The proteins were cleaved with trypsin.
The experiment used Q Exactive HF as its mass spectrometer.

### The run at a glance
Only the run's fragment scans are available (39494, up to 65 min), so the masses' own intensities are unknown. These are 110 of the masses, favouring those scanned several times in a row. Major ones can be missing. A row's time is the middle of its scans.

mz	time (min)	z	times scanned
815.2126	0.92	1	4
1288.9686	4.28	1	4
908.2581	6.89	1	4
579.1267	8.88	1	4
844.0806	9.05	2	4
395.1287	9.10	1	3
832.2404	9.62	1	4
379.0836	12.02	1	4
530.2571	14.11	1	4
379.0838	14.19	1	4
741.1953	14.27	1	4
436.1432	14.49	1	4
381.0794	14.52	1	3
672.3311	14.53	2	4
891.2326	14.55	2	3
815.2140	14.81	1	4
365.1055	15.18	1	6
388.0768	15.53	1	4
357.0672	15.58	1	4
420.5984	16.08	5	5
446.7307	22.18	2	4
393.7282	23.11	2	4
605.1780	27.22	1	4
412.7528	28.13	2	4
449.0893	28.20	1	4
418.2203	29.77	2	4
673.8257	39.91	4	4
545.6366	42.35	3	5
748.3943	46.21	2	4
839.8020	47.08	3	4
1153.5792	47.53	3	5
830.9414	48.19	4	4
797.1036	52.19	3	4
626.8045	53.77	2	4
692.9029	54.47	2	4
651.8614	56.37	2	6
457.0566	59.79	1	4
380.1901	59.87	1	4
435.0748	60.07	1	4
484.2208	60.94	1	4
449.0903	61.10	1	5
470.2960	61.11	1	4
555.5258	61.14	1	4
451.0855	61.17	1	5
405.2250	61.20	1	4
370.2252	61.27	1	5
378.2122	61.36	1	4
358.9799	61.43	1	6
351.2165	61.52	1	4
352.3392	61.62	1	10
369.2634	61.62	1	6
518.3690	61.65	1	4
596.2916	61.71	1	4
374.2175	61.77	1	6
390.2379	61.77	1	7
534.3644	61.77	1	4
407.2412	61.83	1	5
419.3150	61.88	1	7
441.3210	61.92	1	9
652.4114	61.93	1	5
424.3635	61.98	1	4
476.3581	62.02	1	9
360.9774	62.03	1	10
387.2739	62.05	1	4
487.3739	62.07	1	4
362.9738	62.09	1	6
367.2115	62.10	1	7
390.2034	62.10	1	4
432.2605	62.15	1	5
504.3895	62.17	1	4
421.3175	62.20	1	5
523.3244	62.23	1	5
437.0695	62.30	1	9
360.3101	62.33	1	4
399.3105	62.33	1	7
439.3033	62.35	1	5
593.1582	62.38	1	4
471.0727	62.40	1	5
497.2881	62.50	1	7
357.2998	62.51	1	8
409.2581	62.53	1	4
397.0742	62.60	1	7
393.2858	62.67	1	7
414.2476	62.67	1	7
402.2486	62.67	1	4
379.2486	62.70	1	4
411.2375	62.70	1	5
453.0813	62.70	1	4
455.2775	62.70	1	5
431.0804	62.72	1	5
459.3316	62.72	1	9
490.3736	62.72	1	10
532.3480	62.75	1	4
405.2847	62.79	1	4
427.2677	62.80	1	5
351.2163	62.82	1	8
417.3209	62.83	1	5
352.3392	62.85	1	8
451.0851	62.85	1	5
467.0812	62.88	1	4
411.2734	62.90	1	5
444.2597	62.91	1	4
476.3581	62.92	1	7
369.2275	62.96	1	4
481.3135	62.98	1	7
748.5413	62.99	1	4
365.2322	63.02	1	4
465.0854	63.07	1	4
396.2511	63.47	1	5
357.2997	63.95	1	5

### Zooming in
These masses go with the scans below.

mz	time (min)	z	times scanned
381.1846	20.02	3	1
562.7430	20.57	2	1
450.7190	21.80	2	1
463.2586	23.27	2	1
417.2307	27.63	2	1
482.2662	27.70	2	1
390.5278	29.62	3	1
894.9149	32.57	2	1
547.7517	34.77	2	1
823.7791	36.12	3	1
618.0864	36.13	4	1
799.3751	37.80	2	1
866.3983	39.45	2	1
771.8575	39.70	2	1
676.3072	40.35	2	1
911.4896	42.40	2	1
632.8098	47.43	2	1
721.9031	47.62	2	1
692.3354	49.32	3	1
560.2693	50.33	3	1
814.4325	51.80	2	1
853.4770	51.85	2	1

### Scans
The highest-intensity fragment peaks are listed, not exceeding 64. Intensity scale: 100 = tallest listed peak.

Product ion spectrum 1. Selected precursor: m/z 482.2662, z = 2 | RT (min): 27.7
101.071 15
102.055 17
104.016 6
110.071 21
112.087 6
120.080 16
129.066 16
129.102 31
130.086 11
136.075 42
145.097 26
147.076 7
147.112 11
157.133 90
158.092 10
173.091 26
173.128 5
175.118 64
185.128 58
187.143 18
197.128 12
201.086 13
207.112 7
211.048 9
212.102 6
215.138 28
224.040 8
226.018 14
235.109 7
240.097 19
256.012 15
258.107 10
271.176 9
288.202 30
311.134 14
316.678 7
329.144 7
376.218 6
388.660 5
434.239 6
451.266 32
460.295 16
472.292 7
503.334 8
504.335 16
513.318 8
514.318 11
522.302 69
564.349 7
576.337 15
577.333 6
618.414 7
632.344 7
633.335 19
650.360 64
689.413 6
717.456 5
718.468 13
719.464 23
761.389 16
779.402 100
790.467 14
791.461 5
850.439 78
Putative peptide: LAEQAYLR
How sure: almost certain
Assignments:
| m/z | ion |
|---|---|
| 101.071 | Q immonium |
| 102.055 | E immonium |
| 112.087 | R-NH3 immonium |
| 136.075 | Y immonium |
| 157.133 | a2 |
| 158.092 | y1-NH3 |
| 173.091 | int. AE-CO |
| 175.118 | y1 |
| 185.128 | b2 |
| 201.086 | int. AE |
| 207.112 | int. AY-CO |
| 235.109 | int. AY |
| 240.097 | int. EQ-H2O |
| 258.107 | int. EQ |
| 271.176 | y2-NH3 |
| 288.202 | y2 |
| 311.134 | int. AEQ-H2O |
| 329.144 | int. AEQ |
| 434.239 | y3-NH3 |
| 451.266 | y3 |
| 522.302 | y4 |
| 633.335 | y5-NH3 |
| 650.360 | y5 |
| 761.389 | y6-H2O |
| 779.402 | y6 |
| 850.439 | y7 |

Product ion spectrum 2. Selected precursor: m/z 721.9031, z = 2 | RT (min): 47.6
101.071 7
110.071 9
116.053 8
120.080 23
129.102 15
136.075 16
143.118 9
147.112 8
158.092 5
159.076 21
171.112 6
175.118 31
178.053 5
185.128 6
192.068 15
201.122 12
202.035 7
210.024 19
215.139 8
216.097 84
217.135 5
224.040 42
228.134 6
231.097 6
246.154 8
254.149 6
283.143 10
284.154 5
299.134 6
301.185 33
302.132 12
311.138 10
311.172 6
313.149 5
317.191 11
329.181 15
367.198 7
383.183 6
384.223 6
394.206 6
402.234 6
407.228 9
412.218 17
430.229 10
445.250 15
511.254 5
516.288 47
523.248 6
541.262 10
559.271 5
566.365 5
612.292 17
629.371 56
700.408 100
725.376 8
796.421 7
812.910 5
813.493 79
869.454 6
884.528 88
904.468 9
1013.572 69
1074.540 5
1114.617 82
Putative peptide: TGGLTEALALAQAAR
How sure: almost certain
Assignments:
| m/z | ion |
|---|---|
| 101.071 | Q immonium |
| 143.118 | int. GL-CO |
| 158.092 | y1-NH3 |
| 159.076 | b2 |
| 171.112 | int. GL |
| 175.118 | y1 |
| 185.128 | int. AL |
| 215.139 | int. LT |
| 216.097 | b3 |
| 228.134 | int. GGL |
| 231.097 | int. TE |
| 246.154 | y2 |
| 301.185 | a4 |
| 302.132 | int. TEA |
| 311.172 | b4-H2O |
| 317.191 | y3 |
| 329.181 | b4 |
| 384.223 | int. ALAQ |
| 402.234 | a5 |
| 412.218 | b5-H2O |
| 430.229 | b5 |
| 445.250 | y4 |
| 516.288 | y5 |
| 541.262 | b6-H2O |
| 559.271 | b6 |
| 612.292 | b7-H2O |
| 629.371 | y6 |
| 700.408 | y7 |
| 725.376 | b8-H2O |
| 796.421 | b9-H2O |
| 813.493 | y8 |
| 884.528 | y9 |
| 1013.572 | y10 |
| 1114.617 | y11 |

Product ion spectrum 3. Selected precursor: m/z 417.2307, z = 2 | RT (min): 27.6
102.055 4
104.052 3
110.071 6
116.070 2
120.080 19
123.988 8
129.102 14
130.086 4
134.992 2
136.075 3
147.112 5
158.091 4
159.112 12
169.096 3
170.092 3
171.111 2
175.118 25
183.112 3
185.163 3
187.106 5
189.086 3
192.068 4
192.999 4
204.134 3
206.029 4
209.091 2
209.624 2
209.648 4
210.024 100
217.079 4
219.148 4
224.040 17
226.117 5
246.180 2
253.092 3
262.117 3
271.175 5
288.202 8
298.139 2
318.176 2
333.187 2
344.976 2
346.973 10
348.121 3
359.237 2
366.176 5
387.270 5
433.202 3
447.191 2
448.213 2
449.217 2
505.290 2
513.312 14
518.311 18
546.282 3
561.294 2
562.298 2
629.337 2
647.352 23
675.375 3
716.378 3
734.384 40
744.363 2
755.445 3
Putative peptide: VSEMVLR
How sure: almost certain
Assignments:
| m/z | ion |
|---|---|
| 102.055 | E immonium |
| 104.052 | M immonium |
| 158.091 | y1-NH3 |
| 159.112 | a2 |
| 169.096 | b2-H2O |
| 175.118 | y1 |
| 187.106 | b2 |
| 271.175 | y2-NH3 |
| 288.202 | y2 |
| 298.139 | b3-H2O |
| 348.121 | int. SEM |
| 387.270 | y3 |
| 447.191 | b4 |
| 518.311 | y4 |
| 629.337 | y5-H2O |
| 647.352 | y5 |
| 716.378 | y6-H2O |
| 734.384 | y6 |

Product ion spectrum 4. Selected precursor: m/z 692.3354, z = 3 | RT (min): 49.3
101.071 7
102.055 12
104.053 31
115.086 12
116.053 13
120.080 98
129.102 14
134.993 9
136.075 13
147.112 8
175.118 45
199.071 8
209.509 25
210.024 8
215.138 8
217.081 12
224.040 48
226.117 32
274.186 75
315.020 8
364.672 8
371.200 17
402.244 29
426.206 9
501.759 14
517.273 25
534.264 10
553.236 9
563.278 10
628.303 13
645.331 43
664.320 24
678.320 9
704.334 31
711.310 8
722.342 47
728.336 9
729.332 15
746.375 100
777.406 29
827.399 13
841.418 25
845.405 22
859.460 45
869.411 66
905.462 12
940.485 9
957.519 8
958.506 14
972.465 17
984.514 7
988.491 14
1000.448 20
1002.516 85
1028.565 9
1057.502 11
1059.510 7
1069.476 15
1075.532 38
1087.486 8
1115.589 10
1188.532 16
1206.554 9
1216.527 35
Putative peptide: RVDYSTFMSELTQDQVR
How sure: almost certain
Assignments:
| m/z | ion |
|---|---|
| 101.071 | Q immonium |
| 102.055 | E immonium |
| 104.053 | M immonium |
| 120.080 | b2-NH3++ |
| 136.075 | Y immonium |
| 175.118 | y1 |
| 199.071 | int. SE-H2O |
| 215.138 | int. LT |
| 217.081 | int. SE |
| 274.186 | y2 |
| 371.200 | b3 |
| 402.244 | y3 |
| 426.206 | b7-H2O++ |
| 517.273 | y4 |
| 534.264 | b4 |
| 628.303 | y5-NH3 |
| 645.331 | y5 |
| 704.334 | b6-H2O |
| 722.342 | b6 |
| 746.375 | y6 |
| 841.418 | a7 |
| 859.460 | y7 |
| 869.411 | b7 |
| 988.491 | y8 |
| 1000.448 | b8 |
| 1069.476 | b9-H2O |
| 1075.532 | y9 |
| 1087.486 | b9 |
| 1188.532 | a10 |
| 1216.527 | b10 |

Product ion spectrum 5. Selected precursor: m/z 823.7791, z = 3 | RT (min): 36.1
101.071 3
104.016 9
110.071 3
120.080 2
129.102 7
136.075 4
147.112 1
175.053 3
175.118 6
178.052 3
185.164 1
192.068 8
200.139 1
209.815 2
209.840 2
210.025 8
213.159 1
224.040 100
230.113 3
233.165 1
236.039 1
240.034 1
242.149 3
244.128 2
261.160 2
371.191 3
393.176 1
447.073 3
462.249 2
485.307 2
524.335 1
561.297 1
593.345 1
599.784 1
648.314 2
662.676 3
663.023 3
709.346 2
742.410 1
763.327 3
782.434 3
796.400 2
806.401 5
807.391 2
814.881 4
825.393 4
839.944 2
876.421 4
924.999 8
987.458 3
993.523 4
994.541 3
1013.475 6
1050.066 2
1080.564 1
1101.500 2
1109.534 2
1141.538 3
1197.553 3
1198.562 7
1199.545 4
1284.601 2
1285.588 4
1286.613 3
Putative peptide: LQELHGIDVVTPVSADRDIVHR
How sure: highly likely
Assignments:
| m/z | ion |
|---|---|
| 101.071 | Q immonium |
| 110.071 | H immonium |
| 175.118 | y1 |
| 242.149 | b2 |
| 371.191 | b3 |
| 524.335 | y4 |
| 782.434 | y14++ |
| 839.944 | y15++ |
| 924.999 | y17++ |
| 993.523 | y18++ |
| 1050.066 | y19++ |

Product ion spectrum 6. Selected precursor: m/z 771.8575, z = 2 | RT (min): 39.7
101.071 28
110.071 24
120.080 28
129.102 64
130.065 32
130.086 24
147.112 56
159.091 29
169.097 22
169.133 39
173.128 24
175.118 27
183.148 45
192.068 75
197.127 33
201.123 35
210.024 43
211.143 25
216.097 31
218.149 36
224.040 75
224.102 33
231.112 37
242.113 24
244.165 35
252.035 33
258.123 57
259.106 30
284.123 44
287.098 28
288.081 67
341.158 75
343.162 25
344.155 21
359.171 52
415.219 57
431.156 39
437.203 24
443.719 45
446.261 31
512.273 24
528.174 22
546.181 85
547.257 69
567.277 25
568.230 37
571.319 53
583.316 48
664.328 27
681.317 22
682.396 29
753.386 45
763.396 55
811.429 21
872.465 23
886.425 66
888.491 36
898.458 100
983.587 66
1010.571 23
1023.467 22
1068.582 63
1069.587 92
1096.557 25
Putative peptide: [Gln->pyro-Glu]-QFGDDVSEVHDIAK
How sure: almost certain
Assignments:
| m/z | ion |
|---|---|
| 101.071 | Q immonium |
| 110.071 | H immonium |
| 120.080 | F immonium |
| 129.102 | y1-H2O |
| 130.086 | y1-NH3 |
| 147.112 | y1 |
| 201.123 | y2-NH3 |
| 218.149 | y2 |
| 231.112 | a2 |
| 259.106 | b2 |
| 288.081 | int. GDD |
| 415.219 | int. VSEV |
| 431.156 | b4 |
| 446.261 | y4 |
| 528.174 | b5-H2O |
| 546.181 | b5 |
| 583.316 | y5 |
| 811.429 | y7 |
| 898.458 | y8 |

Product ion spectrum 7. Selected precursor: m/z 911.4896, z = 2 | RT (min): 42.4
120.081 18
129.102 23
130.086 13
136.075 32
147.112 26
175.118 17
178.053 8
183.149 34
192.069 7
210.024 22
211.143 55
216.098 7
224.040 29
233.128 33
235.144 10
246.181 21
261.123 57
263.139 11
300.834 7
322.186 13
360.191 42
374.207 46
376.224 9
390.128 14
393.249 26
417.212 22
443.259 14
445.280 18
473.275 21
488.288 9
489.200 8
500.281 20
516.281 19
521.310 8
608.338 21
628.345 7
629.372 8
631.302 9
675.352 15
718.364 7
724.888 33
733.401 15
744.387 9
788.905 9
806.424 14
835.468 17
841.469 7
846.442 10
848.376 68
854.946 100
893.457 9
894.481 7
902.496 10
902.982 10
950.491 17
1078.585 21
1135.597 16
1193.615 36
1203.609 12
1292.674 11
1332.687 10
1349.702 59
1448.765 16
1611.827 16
Putative peptide: IPYVGVDKDNLSQFVK
How sure: almost certain
Assignments:
| m/z | ion |
|---|---|
| 120.081 | F immonium |
| 129.102 | y1-H2O |
| 130.086 | y1-NH3 |
| 136.075 | Y immonium |
| 147.112 | y1 |
| 183.149 | a2 |
| 211.143 | b2 |
| 216.098 | int. SQ |
| 233.128 | int. PY-CO |
| 235.144 | int. YV-CO |
| 246.181 | y2 |
| 261.123 | int. PY |
| 263.139 | int. YV |
| 360.191 | int. PYV |
| 374.207 | b3 |
| 376.224 | y3-NH3 |
| 393.249 | y3 |
| 417.212 | int. PYVG |
| 445.280 | a4 |
| 473.275 | b4 |
| 516.281 | int. PYVGV |
| 521.310 | y4 |
| 608.338 | y5 |
| 629.372 | b6 |
| 631.302 | int. PYVGVD |
| 675.352 | y12++ |
| 724.888 | y13++ |
| 744.387 | b7 |
| 788.905 | b14++ |
| 806.424 | y14++ |
| 835.468 | y7 |
| 846.442 | y15-NH3++ |
| 854.946 | y15++ |
| 902.982 | prec-NH3++ |
| 950.491 | y8 |
| 1078.585 | y9 |
| 1193.615 | y10 |
| 1292.674 | y11 |
| 1332.687 | y12-NH3 |
| 1349.702 | y12 |
| 1448.765 | y13 |
| 1611.827 | y14 |

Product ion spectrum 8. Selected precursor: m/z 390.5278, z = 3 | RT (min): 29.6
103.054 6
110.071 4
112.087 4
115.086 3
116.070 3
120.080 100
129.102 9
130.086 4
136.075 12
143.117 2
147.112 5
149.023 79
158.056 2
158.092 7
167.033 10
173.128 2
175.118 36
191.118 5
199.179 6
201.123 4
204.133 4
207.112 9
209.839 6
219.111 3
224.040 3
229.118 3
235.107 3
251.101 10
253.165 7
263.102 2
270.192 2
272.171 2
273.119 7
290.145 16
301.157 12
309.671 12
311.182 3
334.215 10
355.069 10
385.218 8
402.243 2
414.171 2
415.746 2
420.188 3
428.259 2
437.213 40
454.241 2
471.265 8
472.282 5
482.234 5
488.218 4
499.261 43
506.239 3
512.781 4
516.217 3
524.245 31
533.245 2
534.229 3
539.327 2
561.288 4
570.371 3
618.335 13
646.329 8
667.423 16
Putative peptide: IRDNFSFDR
How sure: almost certain
Assignments:
| m/z | ion |
|---|---|
| 112.087 | R-NH3 immonium |
| 120.080 | F immonium |
| 158.092 | y1-NH3 |
| 175.118 | y1 |
| 207.112 | int. FS-CO |
| 219.111 | y3++ |
| 235.107 | int. FS |
| 253.165 | b2-NH3 |
| 263.102 | int. FD |
| 270.192 | b2 |
| 273.119 | y2-NH3 |
| 290.145 | y2 |
| 385.218 | b3 |
| 420.188 | y3-NH3 |
| 437.213 | y3 |
| 471.265 | a4 |
| 482.234 | b4-NH3 |
| 499.261 | b4 |
| 506.239 | y4-H2O |
| 524.245 | y4 |
| 533.245 | int. RDNF |
| 618.335 | a5 |
| 646.329 | b5 |

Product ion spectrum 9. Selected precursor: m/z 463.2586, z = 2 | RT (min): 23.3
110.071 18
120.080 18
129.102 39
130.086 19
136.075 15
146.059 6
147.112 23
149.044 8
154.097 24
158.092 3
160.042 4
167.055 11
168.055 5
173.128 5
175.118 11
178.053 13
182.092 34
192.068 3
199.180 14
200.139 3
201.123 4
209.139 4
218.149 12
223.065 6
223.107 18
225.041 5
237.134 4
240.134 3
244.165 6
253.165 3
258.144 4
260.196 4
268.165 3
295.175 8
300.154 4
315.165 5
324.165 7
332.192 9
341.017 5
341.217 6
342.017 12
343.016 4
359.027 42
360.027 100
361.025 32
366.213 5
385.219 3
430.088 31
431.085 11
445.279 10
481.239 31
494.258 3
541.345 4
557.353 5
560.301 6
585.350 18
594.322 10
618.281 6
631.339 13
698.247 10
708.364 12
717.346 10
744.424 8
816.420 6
Putative peptide: TAAAPAPQAK
How sure: less likely
Assignments:
| m/z | ion |
|---|---|
| 129.102 | y1-H2O |
| 130.086 | y1-NH3 |
| 147.112 | y1 |
| 200.139 | y2-H2O |
| 201.123 | y2-NH3 |
| 218.149 | y2 |
| 315.165 | b4 |
| 594.322 | y6-NH3 |
| 708.364 | b8 |

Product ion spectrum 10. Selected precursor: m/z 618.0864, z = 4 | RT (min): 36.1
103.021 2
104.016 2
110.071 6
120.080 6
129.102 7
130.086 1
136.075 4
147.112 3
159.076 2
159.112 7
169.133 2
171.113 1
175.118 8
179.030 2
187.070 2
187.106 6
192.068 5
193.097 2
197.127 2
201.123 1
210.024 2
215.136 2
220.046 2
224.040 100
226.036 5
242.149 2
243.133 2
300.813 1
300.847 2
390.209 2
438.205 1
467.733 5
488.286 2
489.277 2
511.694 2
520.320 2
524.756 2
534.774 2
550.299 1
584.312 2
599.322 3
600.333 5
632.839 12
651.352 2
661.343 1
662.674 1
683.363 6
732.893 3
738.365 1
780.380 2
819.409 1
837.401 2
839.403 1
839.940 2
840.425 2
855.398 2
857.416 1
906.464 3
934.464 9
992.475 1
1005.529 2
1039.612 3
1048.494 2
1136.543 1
Same neutral mass as scan 5, in a different charge state and at about the same time. Shared peaks include scan 5's b2, y1 and y15++.
Putative peptide: LQELHGIDVVTPVSADRDIVHR
How sure: highly likely
Assignments:
| m/z | ion |
|---|---|
| 110.071 | H immonium |
| 175.118 | y1 |
| 242.149 | b2 |
| 534.774 | y9++ |
| 584.312 | y10++ |
| 632.839 | y11++ |
| 683.363 | y12++ |
| 732.893 | y13++ |
| 839.940 | y15++ |
| 906.464 | b8 |
| 1005.529 | b9 |

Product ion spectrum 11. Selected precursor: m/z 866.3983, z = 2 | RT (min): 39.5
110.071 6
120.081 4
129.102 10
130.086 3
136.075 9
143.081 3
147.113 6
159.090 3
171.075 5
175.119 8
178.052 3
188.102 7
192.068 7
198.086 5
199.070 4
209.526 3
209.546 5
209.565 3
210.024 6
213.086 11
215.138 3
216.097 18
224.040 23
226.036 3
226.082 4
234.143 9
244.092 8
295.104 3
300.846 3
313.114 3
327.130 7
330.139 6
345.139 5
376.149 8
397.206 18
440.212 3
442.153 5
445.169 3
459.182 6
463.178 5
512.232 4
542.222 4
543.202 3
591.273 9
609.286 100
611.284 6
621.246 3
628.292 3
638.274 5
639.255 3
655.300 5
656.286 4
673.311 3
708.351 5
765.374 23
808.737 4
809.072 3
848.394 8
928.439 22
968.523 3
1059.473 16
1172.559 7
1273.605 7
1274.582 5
Putative peptide: NTNETLMYGVPDYSK
How sure: highly likely
Assignments:
| m/z | ion |
|---|---|
| 129.102 | y1-H2O |
| 130.086 | y1-NH3 |
| 136.075 | Y immonium |
| 147.113 | y1 |
| 188.102 | a2 |
| 198.086 | b2-H2O |
| 199.070 | b2-NH3 |
| 213.086 | int. PD |
| 215.138 | int. TL |
| 216.097 | b2 |
| 226.082 | int. NE-H2O |
| 234.143 | y2 |
| 244.092 | int. NE |
| 313.114 | b3-NH3 |
| 327.130 | int. TNE-H2O |
| 330.139 | b3 |
| 345.139 | int. TNE |
| 376.149 | int. PDY |
| 397.206 | y3 |
| 442.153 | b4-NH3 |
| 459.182 | b4 |
| 463.178 | int. PDYS |
| 512.232 | y4 |
| 542.222 | b5-H2O |
| 543.202 | b5-NH3 |
| 591.273 | y5-H2O |
| 609.286 | y5 |
| 655.300 | b6-H2O |
| 656.286 | b6-NH3 |
| 673.311 | b6 |
| 708.351 | y6 |
| 765.374 | y7 |
| 928.439 | y8 |
| 1059.473 | y9 |
| 1172.559 | y10 |
| 1273.605 | y11 |

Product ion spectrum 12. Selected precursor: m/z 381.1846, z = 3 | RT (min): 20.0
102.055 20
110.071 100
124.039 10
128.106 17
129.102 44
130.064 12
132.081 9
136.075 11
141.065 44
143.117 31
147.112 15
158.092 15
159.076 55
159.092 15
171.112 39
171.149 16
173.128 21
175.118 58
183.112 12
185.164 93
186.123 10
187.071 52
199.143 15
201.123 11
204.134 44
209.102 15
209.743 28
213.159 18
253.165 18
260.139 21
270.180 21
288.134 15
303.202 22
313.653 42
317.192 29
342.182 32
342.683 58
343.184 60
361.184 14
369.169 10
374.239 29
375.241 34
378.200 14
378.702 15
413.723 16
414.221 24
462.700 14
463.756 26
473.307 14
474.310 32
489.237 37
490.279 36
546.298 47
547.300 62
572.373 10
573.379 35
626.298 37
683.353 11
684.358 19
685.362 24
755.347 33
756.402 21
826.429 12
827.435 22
Putative peptide: VTWEHGDAAR
How sure: almost certain
Assignments:
| m/z | ion |
|---|---|
| 102.055 | E immonium |
| 110.071 | H immonium |
| 158.092 | y1-NH3 |
| 159.092 | W immonium |
| 173.128 | a2 |
| 175.118 | y1 |
| 183.112 | b2-H2O |
| 201.123 | b2 |
| 313.653 | y6++ |
| 317.192 | y3 |
| 369.169 | y7-H2O++ |
| 462.700 | y8-NH3++ |
| 489.237 | y5 |
| 626.298 | y6 |
| 755.347 | y7 |

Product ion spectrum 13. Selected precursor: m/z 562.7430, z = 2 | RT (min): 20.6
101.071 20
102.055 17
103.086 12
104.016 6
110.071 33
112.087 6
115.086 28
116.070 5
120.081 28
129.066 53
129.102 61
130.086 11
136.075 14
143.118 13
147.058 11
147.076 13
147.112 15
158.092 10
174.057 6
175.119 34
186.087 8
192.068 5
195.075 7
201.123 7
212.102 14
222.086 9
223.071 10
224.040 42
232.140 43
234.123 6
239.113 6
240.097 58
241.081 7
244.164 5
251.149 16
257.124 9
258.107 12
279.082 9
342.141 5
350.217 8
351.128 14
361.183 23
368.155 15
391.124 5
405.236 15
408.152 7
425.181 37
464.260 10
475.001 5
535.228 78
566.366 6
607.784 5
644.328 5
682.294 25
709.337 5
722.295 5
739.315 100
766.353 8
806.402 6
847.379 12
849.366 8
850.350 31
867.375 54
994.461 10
Putative peptide: EQQGFC[+71.0371]EGR
How sure: highly likely
Assignments:
| m/z | ion |
|---|---|
| 101.071 | Q immonium |
| 102.055 | a1 |
| 112.087 | R-NH3 immonium |
| 120.081 | F immonium |
| 158.092 | y1-NH3 |
| 175.119 | y1 |
| 186.087 | int. QG |
| 232.140 | y2 |
| 240.097 | b2-H2O |
| 241.081 | b2-NH3 |
| 257.124 | int. QQ |
| 258.107 | b2 |
| 361.183 | y3 |
| 368.155 | b3-H2O |
| 425.181 | b4-H2O |
| 535.228 | y4 |
| 682.294 | y5 |
| 722.295 | y6-NH3 |
| 739.315 | y6 |
| 849.366 | y7-H2O |
| 850.350 | y7-NH3 |
| 867.375 | y7 |

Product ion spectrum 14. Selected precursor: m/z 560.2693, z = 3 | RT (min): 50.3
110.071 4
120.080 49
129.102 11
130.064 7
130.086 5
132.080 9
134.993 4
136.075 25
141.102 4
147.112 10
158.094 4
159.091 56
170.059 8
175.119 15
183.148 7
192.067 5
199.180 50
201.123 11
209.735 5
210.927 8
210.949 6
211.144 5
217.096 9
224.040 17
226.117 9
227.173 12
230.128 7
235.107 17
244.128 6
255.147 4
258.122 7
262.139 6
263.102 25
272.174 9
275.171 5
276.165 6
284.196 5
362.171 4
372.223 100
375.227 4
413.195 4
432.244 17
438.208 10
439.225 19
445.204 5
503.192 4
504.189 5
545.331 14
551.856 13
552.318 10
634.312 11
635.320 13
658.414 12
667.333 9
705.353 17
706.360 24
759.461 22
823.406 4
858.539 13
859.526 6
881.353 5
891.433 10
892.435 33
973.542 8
Putative peptide: unknown
Seems to contain ions of: FDVTLLGIDK/2 at m/z 560.82, with y1 147.112, y2 262.139, b2 263.102, b3 362.171, y4 432.244, y5 545.331, y6 658.414, y7 759.461

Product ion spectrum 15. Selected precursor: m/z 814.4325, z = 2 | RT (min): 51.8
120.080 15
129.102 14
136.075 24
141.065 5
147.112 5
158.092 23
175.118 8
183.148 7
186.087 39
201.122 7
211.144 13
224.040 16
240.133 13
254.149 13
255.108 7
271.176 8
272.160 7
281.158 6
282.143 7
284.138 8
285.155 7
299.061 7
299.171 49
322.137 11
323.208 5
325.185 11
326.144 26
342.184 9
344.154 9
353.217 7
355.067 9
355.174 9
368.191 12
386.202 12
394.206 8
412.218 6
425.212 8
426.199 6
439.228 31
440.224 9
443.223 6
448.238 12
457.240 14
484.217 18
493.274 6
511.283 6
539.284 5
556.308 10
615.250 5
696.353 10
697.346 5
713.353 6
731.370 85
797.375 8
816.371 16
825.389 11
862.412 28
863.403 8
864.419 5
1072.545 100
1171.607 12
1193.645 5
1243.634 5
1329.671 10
Putative peptide: NALSAVPIMPWAETK
How sure: almost certain
Assignments:
| m/z | ion |
|---|---|
| 129.102 | y1-H2O |
| 147.112 | y1 |
| 158.092 | a2 |
| 183.148 | int. PI-CO |
| 186.087 | b2 |
| 201.122 | int. LS |
| 211.144 | int. PI |
| 254.149 | int. ALS-H2O |
| 271.176 | a3 |
| 272.160 | int. ALS |
| 281.158 | b3-H2O |
| 282.143 | b3-NH3 |
| 284.138 | int. PW |
| 299.171 | b3 |
| 342.184 | int. PIM |
| 355.174 | int. PWA |
| 368.191 | b4-H2O |
| 386.202 | b4 |
| 439.228 | b5-H2O |
| 448.238 | y4 |
| 457.240 | b5 |
| 484.217 | int. PWAE |
| 539.284 | b6-NH3 |
| 556.308 | b6 |
| 696.353 | int. PIMPWA |
| 713.353 | y6-H2O |
| 731.370 | y6 |
| 862.412 | y7 |
| 1072.545 | y9 |
| 1171.607 | y10 |
| 1329.671 | y12 |

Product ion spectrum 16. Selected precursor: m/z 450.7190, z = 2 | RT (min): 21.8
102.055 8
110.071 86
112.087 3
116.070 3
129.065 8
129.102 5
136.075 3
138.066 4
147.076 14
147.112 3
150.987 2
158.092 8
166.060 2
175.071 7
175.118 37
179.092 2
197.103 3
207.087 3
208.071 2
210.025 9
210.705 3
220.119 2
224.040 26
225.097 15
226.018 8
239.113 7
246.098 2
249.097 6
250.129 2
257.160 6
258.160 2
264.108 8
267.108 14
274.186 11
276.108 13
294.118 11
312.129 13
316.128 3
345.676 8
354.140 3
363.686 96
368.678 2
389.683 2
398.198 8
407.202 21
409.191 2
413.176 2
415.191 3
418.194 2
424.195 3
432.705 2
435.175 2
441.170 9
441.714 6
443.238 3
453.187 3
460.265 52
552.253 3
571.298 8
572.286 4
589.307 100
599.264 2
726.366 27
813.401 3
Putative peptide: SSHEWVR
How sure: almost certain
Assignments:
| m/z | ion |
|---|---|
| 102.055 | E immonium |
| 110.071 | H immonium |
| 112.087 | R-NH3 immonium |
| 147.076 | a2 |
| 158.092 | y1-NH3 |
| 175.071 | b2 |
| 175.118 | y1 |
| 197.103 | int. SH-CO |
| 207.087 | int. SH-H2O |
| 225.097 | int. SH |
| 239.113 | int. HE-CO |
| 249.097 | int. HE-H2O |
| 257.160 | y2-NH3 |
| 267.108 | int. HE |
| 274.186 | y2 |
| 294.118 | b3-H2O |
| 312.129 | b3 |
| 316.128 | int. EW |
| 354.140 | int. SHE |
| 363.686 | y5++ |
| 398.198 | y6-H2O++ |
| 407.202 | y6++ |
| 413.176 | a4 |
| 435.175 | int. HEW-H2O |
| 441.170 | b4 |
| 441.714 | prec-H2O++ |
| 443.238 | y3-NH3 |
| 453.187 | int. HEW |
| 460.265 | y3 |
| 552.253 | int. HEWV |
| 571.298 | y4-H2O |
| 572.286 | y4-NH3 |
| 589.307 | y4 |
| 726.366 | y5 |
| 813.401 | y6 |

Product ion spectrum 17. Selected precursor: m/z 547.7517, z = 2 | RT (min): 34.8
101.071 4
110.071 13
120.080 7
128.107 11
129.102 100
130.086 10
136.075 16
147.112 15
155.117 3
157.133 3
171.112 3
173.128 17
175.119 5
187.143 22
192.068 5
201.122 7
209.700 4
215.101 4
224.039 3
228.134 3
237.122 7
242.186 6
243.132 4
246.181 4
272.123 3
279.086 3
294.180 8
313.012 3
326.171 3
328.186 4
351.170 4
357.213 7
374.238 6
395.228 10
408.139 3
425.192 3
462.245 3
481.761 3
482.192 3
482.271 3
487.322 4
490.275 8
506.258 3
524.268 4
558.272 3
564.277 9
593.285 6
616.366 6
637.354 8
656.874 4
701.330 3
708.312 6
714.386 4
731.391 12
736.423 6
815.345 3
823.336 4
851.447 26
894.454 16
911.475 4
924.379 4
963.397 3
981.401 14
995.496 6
Putative peptide: IGTDDMWTR
How sure: highly likely
Assignments:
| m/z | ion |
|---|---|
| 171.112 | b2 |
| 175.119 | y1 |
| 462.245 | y3 |
| 593.285 | y4 |
| 708.312 | y5 |
| 823.336 | y6 |
| 924.379 | y7 |
| 963.397 | y8-H2O |
| 981.401 | y8 |
Likely interfering peptide: LKDVLETFK/2 at m/z 546.82, with y1 147.112, b2 242.186, y2 294.180, b3 357.213, y3 395.228, y4 524.268, y5 637.354, y6 736.423, y7 851.447

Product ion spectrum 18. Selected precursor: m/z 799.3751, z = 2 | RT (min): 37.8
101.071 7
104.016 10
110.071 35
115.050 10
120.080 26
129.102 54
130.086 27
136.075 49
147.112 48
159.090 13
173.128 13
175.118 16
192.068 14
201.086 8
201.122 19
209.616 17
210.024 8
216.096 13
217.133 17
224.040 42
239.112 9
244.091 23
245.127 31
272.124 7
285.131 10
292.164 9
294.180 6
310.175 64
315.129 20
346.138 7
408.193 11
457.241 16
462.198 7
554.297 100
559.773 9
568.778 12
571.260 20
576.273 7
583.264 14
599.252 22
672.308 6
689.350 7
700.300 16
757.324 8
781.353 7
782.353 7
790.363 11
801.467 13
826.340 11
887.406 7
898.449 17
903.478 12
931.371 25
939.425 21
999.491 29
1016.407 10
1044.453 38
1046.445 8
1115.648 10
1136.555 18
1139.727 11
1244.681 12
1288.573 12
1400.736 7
Putative peptide: GGEAFHTGC[+71.0371]IPFYK
How sure: highly likely
Assignments:
| m/z | ion |
|---|---|
| 110.071 | H immonium |
| 115.050 | b2 |
| 120.080 | F immonium |
| 129.102 | y1-H2O |
| 130.086 | y1-NH3 |
| 136.075 | Y immonium |
| 147.112 | y1 |
| 201.086 | int. EA |
| 216.096 | a3 |
| 217.133 | int. PF-CO |
| 239.112 | int. HT |
| 244.091 | b3 |
| 245.127 | int. PF |
| 285.131 | int. FH |
| 292.164 | y2-H2O |
| 310.175 | y2 |
| 315.129 | b4 |
| 408.193 | int. PFY |
| 457.241 | y3 |
| 462.198 | b5 |
| 554.297 | y4 |
| 559.773 | y9-H2O++ |
| 568.778 | y9++ |
| 571.260 | b11++ |
| 599.252 | b6 |
| 672.308 | a7 |
| 700.300 | b7 |
| 757.324 | b8 |
| 790.363 | prec-H2O++ |
| 898.449 | y7 |
| 931.371 | b9 |
| 999.491 | y8 |
| 1044.453 | b10 |
| 1136.555 | y9 |
| 1288.573 | b12 |

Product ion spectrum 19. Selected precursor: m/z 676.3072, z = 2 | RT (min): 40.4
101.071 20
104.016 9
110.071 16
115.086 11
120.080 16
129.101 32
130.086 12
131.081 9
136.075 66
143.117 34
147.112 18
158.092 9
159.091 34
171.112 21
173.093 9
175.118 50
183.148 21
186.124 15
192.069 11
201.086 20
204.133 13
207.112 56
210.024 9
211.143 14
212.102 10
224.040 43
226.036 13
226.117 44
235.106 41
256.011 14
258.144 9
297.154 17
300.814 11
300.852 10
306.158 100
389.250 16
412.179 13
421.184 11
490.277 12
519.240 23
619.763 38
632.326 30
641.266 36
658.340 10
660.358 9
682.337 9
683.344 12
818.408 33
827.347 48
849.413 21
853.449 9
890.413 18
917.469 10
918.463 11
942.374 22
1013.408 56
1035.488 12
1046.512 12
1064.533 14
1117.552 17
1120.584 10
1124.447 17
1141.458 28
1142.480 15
Putative peptide: LPQADWGYDMR
How sure: almost certain
Assignments:
| m/z | ion |
|---|---|
| 101.071 | Q immonium |
| 136.075 | Y immonium |
| 158.092 | y1-NH3 |
| 159.091 | W immonium |
| 175.118 | y1 |
| 183.148 | a2 |
| 211.143 | b2 |
| 297.154 | int. PQA |
| 306.158 | y2 |
| 412.179 | int. PQAD |
| 421.184 | y3 |
| 619.763 | y10++ |
| 641.266 | y5 |
| 827.347 | y6 |
| 942.374 | y7 |
| 1013.408 | y8 |
| 1124.447 | y9-NH3 |
| 1141.458 | y9 |
Likely interfering peptide: AYAEVWLDQEK/2 at m/z 676.33, with y1 147.112, b2 235.106, y4 519.240, y5 632.326, y7 917.469, y8 1046.512, y9 1117.552

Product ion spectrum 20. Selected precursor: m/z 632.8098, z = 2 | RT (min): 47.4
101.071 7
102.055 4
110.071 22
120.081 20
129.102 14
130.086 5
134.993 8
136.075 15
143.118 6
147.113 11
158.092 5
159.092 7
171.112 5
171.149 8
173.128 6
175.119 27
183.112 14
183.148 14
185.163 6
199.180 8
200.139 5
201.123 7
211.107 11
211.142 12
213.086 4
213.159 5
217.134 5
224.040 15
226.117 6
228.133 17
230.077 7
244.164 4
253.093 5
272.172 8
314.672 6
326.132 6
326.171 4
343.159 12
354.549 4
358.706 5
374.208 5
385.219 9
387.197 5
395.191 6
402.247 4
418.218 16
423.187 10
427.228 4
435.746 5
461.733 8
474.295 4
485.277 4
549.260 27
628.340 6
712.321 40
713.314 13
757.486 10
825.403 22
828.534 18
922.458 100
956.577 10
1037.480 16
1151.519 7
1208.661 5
Putative peptide: LNDPLYMGWR
How sure: almost certain
Assignments:
| m/z | ion |
|---|---|
| 136.075 | Y immonium |
| 158.092 | y1-NH3 |
| 159.092 | W immonium |
| 175.119 | y1 |
| 183.148 | int. PL-CO |
| 200.139 | a2 |
| 211.107 | b2-NH3 |
| 211.142 | int. PL |
| 213.086 | int. DP |
| 228.133 | b2 |
| 230.077 | int. ND |
| 326.132 | b3-NH3 |
| 326.171 | int. DPL |
| 343.159 | b3 |
| 374.208 | int. PLY |
| 418.218 | y3 |
| 423.187 | b4-NH3 |
| 461.733 | y7++ |
| 549.260 | y4 |
| 712.321 | y5 |
| 825.403 | y6 |
| 922.458 | y7 |
| 1037.480 | y8 |
| 1151.519 | y9 |

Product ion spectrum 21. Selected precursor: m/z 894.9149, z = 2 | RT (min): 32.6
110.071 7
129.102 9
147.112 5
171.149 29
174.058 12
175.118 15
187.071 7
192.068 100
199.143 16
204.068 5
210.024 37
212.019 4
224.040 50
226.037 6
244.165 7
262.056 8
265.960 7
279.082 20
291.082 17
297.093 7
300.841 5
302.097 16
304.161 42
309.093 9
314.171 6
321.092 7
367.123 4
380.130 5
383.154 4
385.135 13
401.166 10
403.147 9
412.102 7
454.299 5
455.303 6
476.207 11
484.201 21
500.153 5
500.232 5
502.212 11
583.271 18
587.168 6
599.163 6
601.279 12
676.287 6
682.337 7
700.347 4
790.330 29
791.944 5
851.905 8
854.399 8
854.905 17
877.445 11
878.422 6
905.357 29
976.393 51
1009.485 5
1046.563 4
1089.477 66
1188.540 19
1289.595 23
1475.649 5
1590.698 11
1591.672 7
Putative peptide: VVDGETVLADNAEGDER
How sure: almost certain
Assignments:
| m/z | ion |
|---|---|
| 171.149 | a2 |
| 175.118 | y1 |
| 187.071 | int. GE |
| 199.143 | b2 |
| 302.097 | int. DGE |
| 304.161 | y2 |
| 314.171 | b3 |
| 401.166 | int. VDGE |
| 403.147 | int. DGET |
| 476.207 | y4 |
| 500.232 | b5 |
| 583.271 | b6-H2O |
| 601.279 | b6 |
| 676.287 | y6 |
| 682.337 | b7-H2O |
| 700.347 | b7 |
| 790.330 | y7 |
| 905.357 | y8 |
| 976.393 | y9 |
| 1089.477 | y10 |
| 1188.540 | y11 |
| 1289.595 | y12 |
| 1475.649 | y14 |
| 1590.698 | y15 |

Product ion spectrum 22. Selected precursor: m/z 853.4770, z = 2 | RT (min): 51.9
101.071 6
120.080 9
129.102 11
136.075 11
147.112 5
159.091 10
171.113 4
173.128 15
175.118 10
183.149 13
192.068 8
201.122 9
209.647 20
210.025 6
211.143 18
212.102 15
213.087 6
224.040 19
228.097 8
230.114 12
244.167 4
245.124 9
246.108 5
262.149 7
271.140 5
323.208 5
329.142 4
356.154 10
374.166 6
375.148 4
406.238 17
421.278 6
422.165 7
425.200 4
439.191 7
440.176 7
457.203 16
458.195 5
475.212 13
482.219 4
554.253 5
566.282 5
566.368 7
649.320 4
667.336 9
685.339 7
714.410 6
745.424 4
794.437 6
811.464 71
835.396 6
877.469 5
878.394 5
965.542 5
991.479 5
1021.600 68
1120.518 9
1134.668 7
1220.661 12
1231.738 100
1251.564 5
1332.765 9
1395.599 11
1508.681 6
Putative peptide: SGTQTPLPIPPLLESR
How sure: almost certain
Assignments:
| m/z | ion |
|---|---|
| 101.071 | Q immonium |
| 175.118 | y1 |
| 183.149 | int. PL-CO |
| 211.143 | int. PL |
| 212.102 | int. TQ-H2O |
| 228.097 | b3-H2O |
| 230.114 | int. TQ |
| 245.124 | y2-NH3 |
| 246.108 | b3 |
| 262.149 | y2 |
| 356.154 | b4-H2O |
| 374.166 | b4 |
| 421.278 | int. PLPI |
| 457.203 | b5-H2O |
| 475.212 | b5 |
| 554.253 | b6-H2O |
| 667.336 | b7-H2O |
| 685.339 | b7 |
| 714.410 | y6 |
| 794.437 | y7-NH3 |
| 811.464 | y7 |
| 877.469 | b9-H2O |
| 1021.600 | y9 |
| 1134.668 | y10 |
| 1231.738 | y11 |
| 1332.765 | y12 |

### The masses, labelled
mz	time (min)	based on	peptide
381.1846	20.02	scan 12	VTWEHGDAAR
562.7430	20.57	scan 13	EQQGFC[+71.0371]EGR
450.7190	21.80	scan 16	SSHEWVR
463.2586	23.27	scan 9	TAAAPAPQAK (only a guess)
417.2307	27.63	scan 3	VSEMVLR
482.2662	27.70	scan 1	LAEQAYLR
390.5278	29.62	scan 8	IRDNFSFDR
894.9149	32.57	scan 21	VVDGETVLADNAEGDER
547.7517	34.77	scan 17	IGTDDMWTR
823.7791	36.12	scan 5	LQELHGIDVVTPVSADRDIVHR
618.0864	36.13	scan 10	LQELHGIDVVTPVSADRDIVHR
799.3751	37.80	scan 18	GGEAFHTGC[+71.0371]IPFYK
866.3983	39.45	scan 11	NTNETLMYGVPDYSK
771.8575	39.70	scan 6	[Gln->pyro-Glu]-QFGDDVSEVHDIAK
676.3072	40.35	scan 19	LPQADWGYDMR
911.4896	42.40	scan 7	IPYVGVDKDNLSQFVK
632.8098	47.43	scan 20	LNDPLYMGWR
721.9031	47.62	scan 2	TGGLTEALALAQAAR
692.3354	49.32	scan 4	RVDYSTFMSELTQDQVR
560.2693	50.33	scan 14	not assigned
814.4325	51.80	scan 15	NALSAVPIMPWAETK
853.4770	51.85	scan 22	SGTQTPLPIPPLLESR